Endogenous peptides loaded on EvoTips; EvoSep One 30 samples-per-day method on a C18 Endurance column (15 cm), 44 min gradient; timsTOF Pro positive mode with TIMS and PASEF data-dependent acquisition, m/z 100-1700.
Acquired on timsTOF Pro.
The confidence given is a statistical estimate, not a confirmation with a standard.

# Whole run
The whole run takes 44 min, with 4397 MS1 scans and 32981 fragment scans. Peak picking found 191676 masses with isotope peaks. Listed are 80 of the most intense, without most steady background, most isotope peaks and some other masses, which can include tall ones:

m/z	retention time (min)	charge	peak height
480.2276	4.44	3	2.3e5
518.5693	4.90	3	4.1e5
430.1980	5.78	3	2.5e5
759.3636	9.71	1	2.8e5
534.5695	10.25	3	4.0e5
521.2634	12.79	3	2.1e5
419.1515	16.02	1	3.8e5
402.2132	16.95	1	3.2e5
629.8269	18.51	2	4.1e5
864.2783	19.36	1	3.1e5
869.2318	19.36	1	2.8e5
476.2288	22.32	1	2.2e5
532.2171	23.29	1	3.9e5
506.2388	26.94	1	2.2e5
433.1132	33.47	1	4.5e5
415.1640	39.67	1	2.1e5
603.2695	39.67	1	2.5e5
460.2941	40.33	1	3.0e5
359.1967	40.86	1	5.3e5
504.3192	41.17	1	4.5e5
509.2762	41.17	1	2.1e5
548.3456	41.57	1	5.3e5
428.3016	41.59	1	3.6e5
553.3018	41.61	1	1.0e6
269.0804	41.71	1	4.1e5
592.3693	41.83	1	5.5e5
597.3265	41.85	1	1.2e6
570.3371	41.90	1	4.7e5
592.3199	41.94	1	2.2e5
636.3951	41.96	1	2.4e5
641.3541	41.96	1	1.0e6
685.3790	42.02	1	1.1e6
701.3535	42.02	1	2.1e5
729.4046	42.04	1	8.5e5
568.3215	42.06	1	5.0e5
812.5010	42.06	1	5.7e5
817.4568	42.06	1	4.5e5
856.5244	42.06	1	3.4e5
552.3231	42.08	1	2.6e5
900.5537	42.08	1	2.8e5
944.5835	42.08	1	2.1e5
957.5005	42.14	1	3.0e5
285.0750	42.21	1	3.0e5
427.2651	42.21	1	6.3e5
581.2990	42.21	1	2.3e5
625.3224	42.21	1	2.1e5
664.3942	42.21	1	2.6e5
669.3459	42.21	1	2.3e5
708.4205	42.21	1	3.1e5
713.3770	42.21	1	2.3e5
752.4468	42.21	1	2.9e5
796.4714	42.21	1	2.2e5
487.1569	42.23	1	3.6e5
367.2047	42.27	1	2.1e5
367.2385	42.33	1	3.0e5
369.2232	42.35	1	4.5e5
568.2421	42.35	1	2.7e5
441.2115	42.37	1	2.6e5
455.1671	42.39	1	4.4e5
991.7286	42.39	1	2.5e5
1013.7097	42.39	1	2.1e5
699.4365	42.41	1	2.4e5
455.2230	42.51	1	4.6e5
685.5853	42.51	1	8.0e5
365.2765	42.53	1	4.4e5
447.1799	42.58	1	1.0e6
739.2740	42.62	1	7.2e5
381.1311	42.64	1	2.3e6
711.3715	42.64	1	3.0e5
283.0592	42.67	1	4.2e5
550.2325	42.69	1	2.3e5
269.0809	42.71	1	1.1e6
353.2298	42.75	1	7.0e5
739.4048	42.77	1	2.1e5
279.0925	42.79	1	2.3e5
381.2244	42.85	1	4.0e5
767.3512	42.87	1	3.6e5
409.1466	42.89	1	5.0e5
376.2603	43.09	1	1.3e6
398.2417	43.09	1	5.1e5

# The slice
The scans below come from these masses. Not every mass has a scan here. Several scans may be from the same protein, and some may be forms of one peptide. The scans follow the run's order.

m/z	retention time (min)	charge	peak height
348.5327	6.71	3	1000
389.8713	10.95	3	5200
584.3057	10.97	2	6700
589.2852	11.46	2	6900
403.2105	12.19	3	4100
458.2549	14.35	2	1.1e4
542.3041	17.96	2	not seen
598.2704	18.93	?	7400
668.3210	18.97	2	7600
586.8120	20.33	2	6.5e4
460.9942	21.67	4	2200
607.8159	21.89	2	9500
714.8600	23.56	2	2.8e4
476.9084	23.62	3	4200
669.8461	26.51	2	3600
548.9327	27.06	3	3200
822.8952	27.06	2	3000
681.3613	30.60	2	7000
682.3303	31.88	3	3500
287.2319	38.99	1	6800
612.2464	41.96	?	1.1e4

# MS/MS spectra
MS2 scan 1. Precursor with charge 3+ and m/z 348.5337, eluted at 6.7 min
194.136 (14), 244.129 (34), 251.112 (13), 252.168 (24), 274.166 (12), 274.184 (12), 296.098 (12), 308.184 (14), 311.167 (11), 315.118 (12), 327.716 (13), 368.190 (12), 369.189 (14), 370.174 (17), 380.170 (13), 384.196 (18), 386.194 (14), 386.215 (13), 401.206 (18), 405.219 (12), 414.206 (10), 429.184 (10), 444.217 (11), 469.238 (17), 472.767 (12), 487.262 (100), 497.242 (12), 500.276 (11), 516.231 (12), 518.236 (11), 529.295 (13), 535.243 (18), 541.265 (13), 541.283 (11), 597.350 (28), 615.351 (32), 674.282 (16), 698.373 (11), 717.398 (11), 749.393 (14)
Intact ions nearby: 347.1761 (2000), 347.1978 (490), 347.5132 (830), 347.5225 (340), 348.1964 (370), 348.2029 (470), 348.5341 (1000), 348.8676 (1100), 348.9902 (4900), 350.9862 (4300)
Candidate peptides: {"VIDTKTNPR": "near certain"}
From: Selenium-binding protein 2-like (LOC101493856, A0A1S2YCQ6)
Interpreted peaks:
* 386.215 = y3
* 487.262 = y4
* 615.351 = y5
* 308.184 = y5 2+
* 472.767 = y8 2+
* 369.189 = y3-NH3
* 597.350 = y5-H2O

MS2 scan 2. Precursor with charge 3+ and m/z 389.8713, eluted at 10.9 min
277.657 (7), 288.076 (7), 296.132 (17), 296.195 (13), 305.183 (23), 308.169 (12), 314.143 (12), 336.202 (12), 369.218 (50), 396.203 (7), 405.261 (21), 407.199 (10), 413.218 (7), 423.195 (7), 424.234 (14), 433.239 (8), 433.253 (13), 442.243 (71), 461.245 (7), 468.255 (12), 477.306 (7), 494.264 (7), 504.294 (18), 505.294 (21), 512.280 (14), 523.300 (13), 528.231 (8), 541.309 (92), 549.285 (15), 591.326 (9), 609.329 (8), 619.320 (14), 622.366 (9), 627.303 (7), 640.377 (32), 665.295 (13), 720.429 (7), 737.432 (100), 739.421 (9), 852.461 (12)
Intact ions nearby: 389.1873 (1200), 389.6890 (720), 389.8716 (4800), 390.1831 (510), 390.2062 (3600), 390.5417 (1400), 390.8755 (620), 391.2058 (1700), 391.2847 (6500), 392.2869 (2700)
Candidate peptides: {"VDTDPVVHASK": "near certain"}
From: Heat shock 70 kDa protein 8 (A0A0D3BSU9, Brassica oleracea)
Interpreted peaks:
* 305.183 = y3
* 442.243 = y4
* 541.309 = y5
* 640.377 = y6
* 737.432 = y7
* 369.218 = y7 2+
* 852.461 = y8
* 528.231 = b5
* 627.303 = b6
* 424.234 = y4-H2O
* 523.300 = y5-H2O
* 622.366 = y6-H2O
* 468.255 = y9-H2O 2+
* 296.195 = PVV internal
* 336.202 = VVH internal
* 433.253 = PVVH internal
* 504.294 = PVVHA internal
* 591.326 = PVVHAS internal

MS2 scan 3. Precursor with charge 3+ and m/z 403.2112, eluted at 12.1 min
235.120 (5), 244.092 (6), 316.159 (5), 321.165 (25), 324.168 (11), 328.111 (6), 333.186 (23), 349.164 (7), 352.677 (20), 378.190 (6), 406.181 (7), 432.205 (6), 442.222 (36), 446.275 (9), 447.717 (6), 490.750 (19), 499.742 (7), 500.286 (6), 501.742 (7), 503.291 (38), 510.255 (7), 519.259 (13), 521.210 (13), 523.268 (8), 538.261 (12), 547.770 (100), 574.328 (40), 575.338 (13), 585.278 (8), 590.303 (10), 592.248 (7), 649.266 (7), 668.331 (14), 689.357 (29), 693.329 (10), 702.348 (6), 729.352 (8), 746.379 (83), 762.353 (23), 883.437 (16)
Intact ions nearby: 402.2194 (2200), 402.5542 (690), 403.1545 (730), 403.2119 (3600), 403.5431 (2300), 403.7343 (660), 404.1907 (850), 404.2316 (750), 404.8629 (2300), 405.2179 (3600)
Candidate peptides: {"IGGPHGDAGLTGR": "near certain"}
From: S-adenosylmethionine synthase 1 (SAMS1, P49612, Pisum sativum)
Interpreted peaks:
* 333.186 = y3
* 446.275 = y4
* 503.291 = y5
* 574.328 = y6
* 689.357 = y7
* 746.379 = y8
* 883.437 = y9
* 442.222 = y9 2+
* 490.750 = y10 2+
* 547.770 = y12 2+
* 762.353 = b9
* 316.159 = y3-NH3
* 729.352 = y8-NH3
* 510.255 = y11-H2O 2+
* 235.120 = PH internal
* 244.092 = GDA internal
* 349.164 = GGPH internal

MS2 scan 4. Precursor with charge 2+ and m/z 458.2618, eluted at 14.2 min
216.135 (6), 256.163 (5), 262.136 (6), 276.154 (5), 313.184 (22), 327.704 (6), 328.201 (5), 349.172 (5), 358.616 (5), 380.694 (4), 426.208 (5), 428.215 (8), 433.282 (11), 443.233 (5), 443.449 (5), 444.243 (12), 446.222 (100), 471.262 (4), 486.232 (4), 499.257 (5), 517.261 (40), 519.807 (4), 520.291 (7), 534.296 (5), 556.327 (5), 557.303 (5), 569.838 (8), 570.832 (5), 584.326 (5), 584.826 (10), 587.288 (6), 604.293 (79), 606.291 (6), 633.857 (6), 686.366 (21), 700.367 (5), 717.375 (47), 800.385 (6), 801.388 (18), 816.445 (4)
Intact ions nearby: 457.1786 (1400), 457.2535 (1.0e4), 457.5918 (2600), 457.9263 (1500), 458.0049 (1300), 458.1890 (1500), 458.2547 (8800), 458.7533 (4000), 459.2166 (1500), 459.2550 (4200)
Candidate peptides: {"VVISAPSKD": "near certain"}
From: Glyceraldehyde-3-phosphate dehydrogenase (LOC101491257, A0A1S2YBD0)
Interpreted peaks:
* 262.136 = y2
* 349.172 = y3
* 446.222 = y4
* 517.261 = y5
* 604.293 = y6
* 717.375 = y7
* 816.445 = y8
* 428.215 = y4-H2O
* 499.257 = y5-H2O
* 216.135 = SK internal
* 313.184 = PSK internal

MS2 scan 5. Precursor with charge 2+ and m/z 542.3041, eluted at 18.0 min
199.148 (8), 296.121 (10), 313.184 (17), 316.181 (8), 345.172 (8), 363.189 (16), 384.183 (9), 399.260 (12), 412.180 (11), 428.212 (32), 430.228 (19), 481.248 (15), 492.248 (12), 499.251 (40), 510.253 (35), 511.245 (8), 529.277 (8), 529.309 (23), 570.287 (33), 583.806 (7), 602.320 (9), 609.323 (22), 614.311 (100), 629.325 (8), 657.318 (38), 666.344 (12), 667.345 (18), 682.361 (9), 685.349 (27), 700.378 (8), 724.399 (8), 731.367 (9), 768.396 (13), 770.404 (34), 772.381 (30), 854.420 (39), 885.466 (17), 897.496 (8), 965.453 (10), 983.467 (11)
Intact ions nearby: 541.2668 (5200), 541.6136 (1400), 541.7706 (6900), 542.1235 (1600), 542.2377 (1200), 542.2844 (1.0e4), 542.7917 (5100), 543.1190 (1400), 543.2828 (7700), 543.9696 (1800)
Against scan 4, this peptide measures about 168.08 Da heavier. Shifted by that mass: that scan's y2 to 430.228 (y4 here), y4 to 614.311 (y6 here), y5 to 685.349 (y7 here), y6 to 772.381 (y8 here), y7 to 885.466 (y9 here).
Candidate peptides: {"VVISAPSKDAP": "near certain"}
From: Glyceraldehyde-3-phosphate dehydrogenase (LOC101491257, A0A1S2YBD0)
Interpreted peaks:
* 430.228 = y4
* 614.311 = y6
* 685.349 = y7
* 772.381 = y8
* 885.466 = y9
* 399.260 = b4
* 897.496 = b9
* 499.251 = y5-H2O
* 667.345 = y7-H2O
* 313.184 = PSK internal
* 428.212 = PSKD internal

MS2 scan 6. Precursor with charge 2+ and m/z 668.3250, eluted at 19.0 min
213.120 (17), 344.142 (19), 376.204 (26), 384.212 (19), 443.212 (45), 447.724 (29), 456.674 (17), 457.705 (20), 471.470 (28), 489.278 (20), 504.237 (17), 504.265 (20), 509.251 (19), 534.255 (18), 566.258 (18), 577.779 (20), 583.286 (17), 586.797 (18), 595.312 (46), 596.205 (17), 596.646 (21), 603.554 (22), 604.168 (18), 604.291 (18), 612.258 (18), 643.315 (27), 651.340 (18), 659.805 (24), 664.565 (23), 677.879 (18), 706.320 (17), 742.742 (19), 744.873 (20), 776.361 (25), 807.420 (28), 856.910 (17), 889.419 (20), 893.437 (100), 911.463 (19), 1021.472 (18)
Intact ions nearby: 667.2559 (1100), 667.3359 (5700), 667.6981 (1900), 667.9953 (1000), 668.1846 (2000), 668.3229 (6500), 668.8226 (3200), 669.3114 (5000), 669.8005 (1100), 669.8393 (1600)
Candidate peptides: {"VDLDPNSPTYSK": "toss-up"}
From: Selenium-binding protein 2-like (LOC101493856, A0A1S2YCQ6), if the peptide is right
Interpreted peaks:
* 595.312 = y5
* 893.437 = y8
* 443.212 = b4
* 659.805 = prec-NH3 2+

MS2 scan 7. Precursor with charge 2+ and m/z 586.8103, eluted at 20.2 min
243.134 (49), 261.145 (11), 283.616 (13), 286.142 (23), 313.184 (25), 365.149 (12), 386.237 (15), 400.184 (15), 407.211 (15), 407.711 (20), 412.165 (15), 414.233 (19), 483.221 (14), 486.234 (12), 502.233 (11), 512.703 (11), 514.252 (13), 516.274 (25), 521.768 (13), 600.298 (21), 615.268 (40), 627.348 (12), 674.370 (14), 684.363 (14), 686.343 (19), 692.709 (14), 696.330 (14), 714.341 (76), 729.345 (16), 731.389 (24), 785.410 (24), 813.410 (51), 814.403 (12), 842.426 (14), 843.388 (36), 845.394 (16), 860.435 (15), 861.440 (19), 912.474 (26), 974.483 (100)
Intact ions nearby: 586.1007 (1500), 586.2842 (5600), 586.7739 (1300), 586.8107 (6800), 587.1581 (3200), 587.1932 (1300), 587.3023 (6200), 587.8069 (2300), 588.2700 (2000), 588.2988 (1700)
Candidate peptides: {"ALAGSAVGGEDIL": "toss-up"}
From: Heat shock 70 kDa protein 8 (A0A0D3BSU9, Brassica oleracea), if the peptide is right
Interpreted peaks:
* 860.435 = y9
* 313.184 = b4
* 627.348 = b8
* 684.363 = b9
* 813.410 = b10
* 842.426 = y9-H2O
* 785.410 = a10

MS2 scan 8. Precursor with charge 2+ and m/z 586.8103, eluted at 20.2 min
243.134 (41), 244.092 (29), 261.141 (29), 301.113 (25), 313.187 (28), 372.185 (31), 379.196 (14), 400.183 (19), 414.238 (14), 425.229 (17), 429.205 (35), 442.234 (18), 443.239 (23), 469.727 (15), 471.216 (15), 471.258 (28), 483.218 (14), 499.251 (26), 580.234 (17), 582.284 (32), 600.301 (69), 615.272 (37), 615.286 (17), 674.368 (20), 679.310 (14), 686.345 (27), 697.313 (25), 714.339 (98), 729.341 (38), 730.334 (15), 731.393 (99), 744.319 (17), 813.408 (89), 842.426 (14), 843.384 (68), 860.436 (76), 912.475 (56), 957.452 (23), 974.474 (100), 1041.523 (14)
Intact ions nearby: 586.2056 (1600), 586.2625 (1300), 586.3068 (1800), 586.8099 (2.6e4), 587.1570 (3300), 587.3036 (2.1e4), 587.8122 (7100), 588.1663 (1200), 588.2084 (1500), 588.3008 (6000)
Candidate peptides: {"ALAGSAVGGEDIL": "likely"}
From: Heat shock 70 kDa protein 8 (A0A0D3BSU9, Brassica oleracea), if the peptide is right
Interpreted peaks:
* 860.436 = y9
* 313.187 = b4
* 471.258 = b6
* 813.408 = b10
* 1041.523 = b12
* 842.426 = y9-H2O

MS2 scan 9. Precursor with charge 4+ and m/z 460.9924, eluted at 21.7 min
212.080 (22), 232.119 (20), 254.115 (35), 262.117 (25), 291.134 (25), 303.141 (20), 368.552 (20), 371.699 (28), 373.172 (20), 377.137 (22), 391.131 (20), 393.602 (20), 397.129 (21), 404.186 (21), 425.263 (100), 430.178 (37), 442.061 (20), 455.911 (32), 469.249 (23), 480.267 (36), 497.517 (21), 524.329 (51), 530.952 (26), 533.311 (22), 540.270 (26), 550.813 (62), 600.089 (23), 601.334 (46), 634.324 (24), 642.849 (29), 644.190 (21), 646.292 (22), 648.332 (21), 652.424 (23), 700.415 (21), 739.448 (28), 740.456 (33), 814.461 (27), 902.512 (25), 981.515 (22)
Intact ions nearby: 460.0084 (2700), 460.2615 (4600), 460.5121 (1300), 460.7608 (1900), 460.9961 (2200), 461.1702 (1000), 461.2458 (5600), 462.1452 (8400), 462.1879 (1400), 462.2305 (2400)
Candidate peptides: {"VDLDPNSPTYSKVIHR": "very likely"}
From: Selenium-binding protein 2-like (LOC101493856, A0A1S2YCQ6)
Interpreted peaks:
* 425.263 = y3
* 524.329 = y4
* 652.424 = y5
* 739.448 = y6
* 902.512 = y7
* 550.813 = y9 2+
* 540.270 = b5
* 642.849 = y11-NH3 2+

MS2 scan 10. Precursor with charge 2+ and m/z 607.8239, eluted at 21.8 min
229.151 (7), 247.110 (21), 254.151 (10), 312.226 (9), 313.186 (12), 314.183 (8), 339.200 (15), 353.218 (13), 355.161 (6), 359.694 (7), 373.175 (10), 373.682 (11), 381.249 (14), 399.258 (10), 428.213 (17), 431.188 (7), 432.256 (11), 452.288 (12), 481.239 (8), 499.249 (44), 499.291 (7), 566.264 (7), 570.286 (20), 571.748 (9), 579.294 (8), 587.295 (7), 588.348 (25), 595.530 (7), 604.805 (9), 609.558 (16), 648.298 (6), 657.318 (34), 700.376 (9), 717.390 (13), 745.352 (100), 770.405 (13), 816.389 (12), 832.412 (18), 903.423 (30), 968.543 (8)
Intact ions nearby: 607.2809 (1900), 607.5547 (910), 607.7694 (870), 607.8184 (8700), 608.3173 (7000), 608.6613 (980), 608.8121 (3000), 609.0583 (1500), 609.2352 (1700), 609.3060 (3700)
Compared with scan 5, this peptide measures about 131.04 Da heavier. The peaks in common include that scan's b4. Moved by the same mass: scan 5's y6 to 745.352 (y7 here), y7 to 816.389 (y8 here), y8 to 903.423 (y9 here).
Candidate peptides: {"VVISAPSKDAPM": "very likely"}
From: Glyceraldehyde-3-phosphate dehydrogenase (LOC101491257, A0A1S2YBD0)
Interpreted peaks:
* 247.110 = y2
* 648.298 = y6
* 745.352 = y7
* 373.175 = y7 2+
* 816.389 = y8
* 903.423 = y9
* 312.226 = b3
* 399.258 = b4
* 968.543 = b10
* 381.249 = b4-H2O
* 452.288 = b5-H2O
* 313.186 = PSK internal
* 428.213 = PSKD internal
* 499.249 = PSKDA internal

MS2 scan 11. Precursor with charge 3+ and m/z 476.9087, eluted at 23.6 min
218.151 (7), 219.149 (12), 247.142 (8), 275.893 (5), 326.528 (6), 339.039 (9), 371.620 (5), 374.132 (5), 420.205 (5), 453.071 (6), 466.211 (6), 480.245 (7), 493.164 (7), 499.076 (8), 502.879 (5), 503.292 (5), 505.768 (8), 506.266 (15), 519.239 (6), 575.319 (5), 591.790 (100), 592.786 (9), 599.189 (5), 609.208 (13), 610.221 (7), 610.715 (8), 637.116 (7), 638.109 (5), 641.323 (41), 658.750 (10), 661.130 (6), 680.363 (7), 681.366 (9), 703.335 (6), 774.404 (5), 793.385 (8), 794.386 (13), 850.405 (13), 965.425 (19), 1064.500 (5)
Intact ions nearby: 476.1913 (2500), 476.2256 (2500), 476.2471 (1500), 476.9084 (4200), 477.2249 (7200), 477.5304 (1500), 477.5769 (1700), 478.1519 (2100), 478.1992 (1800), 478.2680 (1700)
Candidate peptides: {"FVGDSRSSIFDAK": "near certain"}
From: Glyceraldehyde-3-phosphate dehydrogenase (LOC101491257, A0A1S2YBD0)
Interpreted peaks:
* 218.151 = y2
* 480.245 = y4
* 680.363 = y6
* 505.768 = y9 2+
* 591.790 = y11 2+
* 641.323 = y12 2+
* 247.142 = b2
* 575.319 = y5-H2O
* 219.149 = a2

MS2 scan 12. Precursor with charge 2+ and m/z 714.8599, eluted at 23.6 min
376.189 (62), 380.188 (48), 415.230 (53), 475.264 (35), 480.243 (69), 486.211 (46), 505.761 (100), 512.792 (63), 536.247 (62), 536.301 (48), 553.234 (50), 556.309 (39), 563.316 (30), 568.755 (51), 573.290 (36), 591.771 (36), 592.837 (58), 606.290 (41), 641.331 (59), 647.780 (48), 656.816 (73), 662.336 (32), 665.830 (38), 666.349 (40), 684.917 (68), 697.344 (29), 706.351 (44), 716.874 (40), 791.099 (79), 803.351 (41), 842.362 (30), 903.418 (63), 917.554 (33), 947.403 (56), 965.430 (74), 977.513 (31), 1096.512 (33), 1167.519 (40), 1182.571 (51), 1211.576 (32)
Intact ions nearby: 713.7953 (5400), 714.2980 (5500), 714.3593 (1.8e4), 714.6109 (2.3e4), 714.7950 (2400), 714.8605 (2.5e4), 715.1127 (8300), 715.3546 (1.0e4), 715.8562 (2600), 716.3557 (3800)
Same neutral mass as scan 11, at another charge and at about the same time. Recurring here: that scan's y4, y9 2+ and y12 2+.
Candidate peptides: {"FVGDSRSSIFDAK": "near certain"}
From: Glyceraldehyde-3-phosphate dehydrogenase (LOC101491257, A0A1S2YBD0)
Interpreted peaks:
* 480.243 = y4
* 505.761 = y9 2+
* 1182.571 = y11
* 641.331 = y12 2+
* 662.336 = b6
* 1211.576 = b11
* 606.290 = b11 2+
* 706.351 = prec-NH3 2+
* 376.189 = IFD internal

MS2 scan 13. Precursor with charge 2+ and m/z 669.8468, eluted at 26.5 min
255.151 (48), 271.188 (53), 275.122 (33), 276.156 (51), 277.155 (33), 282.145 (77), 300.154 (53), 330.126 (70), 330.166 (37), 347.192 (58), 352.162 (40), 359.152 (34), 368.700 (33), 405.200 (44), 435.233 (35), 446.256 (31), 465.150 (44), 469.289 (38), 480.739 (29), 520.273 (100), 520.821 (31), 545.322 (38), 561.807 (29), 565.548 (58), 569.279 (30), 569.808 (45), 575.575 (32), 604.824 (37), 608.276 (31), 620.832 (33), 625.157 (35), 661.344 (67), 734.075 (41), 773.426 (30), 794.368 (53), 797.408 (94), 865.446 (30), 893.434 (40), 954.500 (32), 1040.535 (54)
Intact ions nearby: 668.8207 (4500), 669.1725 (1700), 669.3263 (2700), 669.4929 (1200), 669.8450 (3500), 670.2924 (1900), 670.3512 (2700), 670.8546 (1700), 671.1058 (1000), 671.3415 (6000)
Candidate peptides: {"[Acetyl]-GTVLEHDVVAEK": "near certain"}
From: Selenium-binding protein 2-like (LOC101493856, A0A1S2YCQ6)
Interpreted peaks:
* 276.156 = y2
* 347.192 = y3
* 446.256 = y4
* 545.322 = y5
* 797.408 = y7
* 520.273 = y9 2+
* 569.808 = y10 2+
* 300.154 = b3
* 794.368 = b7
* 893.434 = b8
* 330.166 = y3-NH3
* 282.145 = b3-H2O
* 661.344 = prec-NH3 2+
* 352.162 = HDV internal

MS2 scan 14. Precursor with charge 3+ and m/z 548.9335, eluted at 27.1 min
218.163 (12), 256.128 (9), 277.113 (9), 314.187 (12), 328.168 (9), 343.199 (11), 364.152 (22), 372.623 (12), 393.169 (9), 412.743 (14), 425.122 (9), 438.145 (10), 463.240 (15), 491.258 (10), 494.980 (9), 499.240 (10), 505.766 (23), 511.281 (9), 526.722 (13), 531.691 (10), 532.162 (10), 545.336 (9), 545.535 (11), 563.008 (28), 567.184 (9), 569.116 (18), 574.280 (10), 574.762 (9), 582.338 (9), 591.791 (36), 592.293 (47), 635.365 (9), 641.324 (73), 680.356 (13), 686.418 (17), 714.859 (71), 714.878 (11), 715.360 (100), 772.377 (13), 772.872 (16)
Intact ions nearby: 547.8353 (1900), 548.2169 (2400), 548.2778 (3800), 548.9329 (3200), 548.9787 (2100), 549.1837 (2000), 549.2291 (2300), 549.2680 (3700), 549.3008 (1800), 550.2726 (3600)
Against scan 11, this peptide measures about 216.07 Da heavier. Shared peaks include scan 11's y6, y9 2+, y11 2+ and y12 2+.
Candidate peptides: {"TDFVGDSRSSIFDAK": "very likely"}
From: Glyceraldehyde-3-phosphate dehydrogenase (LOC101491257, A0A1S2YBD0)
Interpreted peaks:
* 680.356 = y6
* 505.766 = y9 2+
* 591.791 = y11 2+
* 641.324 = y12 2+
* 714.859 = y13 2+
* 772.377 = y14 2+
* 364.152 = b3
* 574.280 = b11-H2O 2+
* 574.762 = b11-NH3 2+
* 592.293 = y11 2+ iso1
* 715.360 = y13 2+ iso1
* 772.872 = y14 2+ iso1

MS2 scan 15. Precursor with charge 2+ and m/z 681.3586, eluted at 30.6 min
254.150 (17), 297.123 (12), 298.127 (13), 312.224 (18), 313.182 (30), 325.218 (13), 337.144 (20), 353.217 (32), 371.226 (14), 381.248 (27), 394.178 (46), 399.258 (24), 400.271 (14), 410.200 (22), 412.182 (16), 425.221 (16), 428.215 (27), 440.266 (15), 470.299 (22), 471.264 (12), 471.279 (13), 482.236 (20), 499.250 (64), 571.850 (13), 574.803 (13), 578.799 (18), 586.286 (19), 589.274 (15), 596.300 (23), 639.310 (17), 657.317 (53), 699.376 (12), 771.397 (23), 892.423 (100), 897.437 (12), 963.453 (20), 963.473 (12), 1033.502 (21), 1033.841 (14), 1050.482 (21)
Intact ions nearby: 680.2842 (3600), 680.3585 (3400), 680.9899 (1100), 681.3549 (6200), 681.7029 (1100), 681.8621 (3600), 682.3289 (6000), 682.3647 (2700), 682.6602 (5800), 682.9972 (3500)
Relative to scan 10, the neutral mass is about 147.07 Da heavier. Recurring here: that scan's b3 and b4. Moved by the same mass: scan 10's y2 to 394.178 (y3 here), y7 to 892.423 (y8 here), y8 to 963.453 (y9 here), y9 to 1050.482 (y10 here).
Candidate peptides: {"VVISAPSKDAPMF": "very likely"}
From: Glyceraldehyde-3-phosphate dehydrogenase (LOC101491257, A0A1S2YBD0)
Interpreted peaks:
* 297.123 = y2
* 394.178 = y3
* 892.423 = y8
* 963.453 = y9
* 482.236 = y9 2+
* 1050.482 = y10
* 312.224 = b3
* 399.258 = b4
* 470.299 = b5
* 381.248 = b4-H2O
* 371.226 = VISA internal
* 499.250 = PSKDA internal
* 596.300 = PSKDAP internal

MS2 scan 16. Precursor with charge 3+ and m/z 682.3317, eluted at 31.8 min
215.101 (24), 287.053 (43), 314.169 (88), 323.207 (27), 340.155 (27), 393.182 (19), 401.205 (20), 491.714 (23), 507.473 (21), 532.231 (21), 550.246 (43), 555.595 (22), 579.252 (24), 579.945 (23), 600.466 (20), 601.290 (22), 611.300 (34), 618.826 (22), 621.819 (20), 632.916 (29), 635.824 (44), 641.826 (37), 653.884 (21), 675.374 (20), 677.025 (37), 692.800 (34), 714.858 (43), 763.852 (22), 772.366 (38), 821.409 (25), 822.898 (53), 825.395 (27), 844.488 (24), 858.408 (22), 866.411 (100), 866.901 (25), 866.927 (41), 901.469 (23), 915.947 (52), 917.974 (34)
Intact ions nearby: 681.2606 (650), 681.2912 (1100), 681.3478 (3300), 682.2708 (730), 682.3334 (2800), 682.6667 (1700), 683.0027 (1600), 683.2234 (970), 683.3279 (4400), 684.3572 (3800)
Candidate peptides: {"DVVSTDFVGDSRSSIFDAK": "very likely"}
From: Glyceraldehyde-3-phosphate dehydrogenase (LOC101491257, A0A1S2YBD0)
Interpreted peaks:
* 714.858 = y13 2+
* 772.366 = y14 2+
* 822.898 = y15 2+
* 866.411 = y16 2+
* 915.947 = y17 2+
* 215.101 = b2
* 314.169 = b3
* 401.205 = b4
* 763.852 = y14-NH3 2+

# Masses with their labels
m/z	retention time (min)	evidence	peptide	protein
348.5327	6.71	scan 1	VIDTKTNPR	Selenium-binding protein 2-like (A0A1S2YCQ6)
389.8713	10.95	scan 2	VDTDPVVHASK	Heat shock 70 kDa protein 8 (A0A0D3BSU9)
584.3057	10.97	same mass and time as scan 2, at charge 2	VDTDPVVHASK	Heat shock 70 kDa protein 8 (A0A0D3BSU9)
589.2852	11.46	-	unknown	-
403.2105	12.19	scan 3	IGGPHGDAGLTGR	SAMS1
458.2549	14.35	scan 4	VVISAPSKD	Glyceraldehyde-3-phosphate dehydrogenase (A0A1S2YBD0)
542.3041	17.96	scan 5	VVISAPSKDAP	Glyceraldehyde-3-phosphate dehydrogenase (A0A1S2YBD0)
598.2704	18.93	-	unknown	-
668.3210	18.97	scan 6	VDLDPNSPTYSK (uncertain)	Selenium-binding protein 2-like (A0A1S2YCQ6), if the peptide is right
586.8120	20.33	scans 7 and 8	ALAGSAVGGEDIL (uncertain)	Heat shock 70 kDa protein 8 (A0A0D3BSU9), if the peptide is right
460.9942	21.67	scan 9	VDLDPNSPTYSKVIHR	Selenium-binding protein 2-like (A0A1S2YCQ6)
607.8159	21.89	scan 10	VVISAPSKDAPM	Glyceraldehyde-3-phosphate dehydrogenase (A0A1S2YBD0)
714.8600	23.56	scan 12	FVGDSRSSIFDAK	Glyceraldehyde-3-phosphate dehydrogenase (A0A1S2YBD0)
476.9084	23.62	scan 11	FVGDSRSSIFDAK	Glyceraldehyde-3-phosphate dehydrogenase (A0A1S2YBD0)
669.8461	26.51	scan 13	[Acetyl]-GTVLEHDVVAEK	Selenium-binding protein 2-like (A0A1S2YCQ6)
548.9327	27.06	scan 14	TDFVGDSRSSIFDAK	Glyceraldehyde-3-phosphate dehydrogenase (A0A1S2YBD0)
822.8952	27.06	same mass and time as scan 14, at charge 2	TDFVGDSRSSIFDAK	Glyceraldehyde-3-phosphate dehydrogenase (A0A1S2YBD0)
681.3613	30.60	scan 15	VVISAPSKDAPMF	Glyceraldehyde-3-phosphate dehydrogenase (A0A1S2YBD0)
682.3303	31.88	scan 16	DVVSTDFVGDSRSSIFDAK	Glyceraldehyde-3-phosphate dehydrogenase (A0A1S2YBD0)
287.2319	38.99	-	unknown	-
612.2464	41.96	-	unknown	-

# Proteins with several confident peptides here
- Scans 1, 9 and 13: 3 peptides of Selenium-binding protein 2-like (LOC101493856, A0A1S2YCQ6). These scans cover residues 2-13, 62-77 and 121-129 of its 488 residues. Scan 6 may belong here too.
- Scans 4, 5, 10, 11, 12, 14, 15 and 16: 7 peptides of Glyceraldehyde-3-phosphate dehydrogenase (LOC101491257, A0A1S2YBD0). These scans cover residues 124-136 and 285-303 of its 340 residues.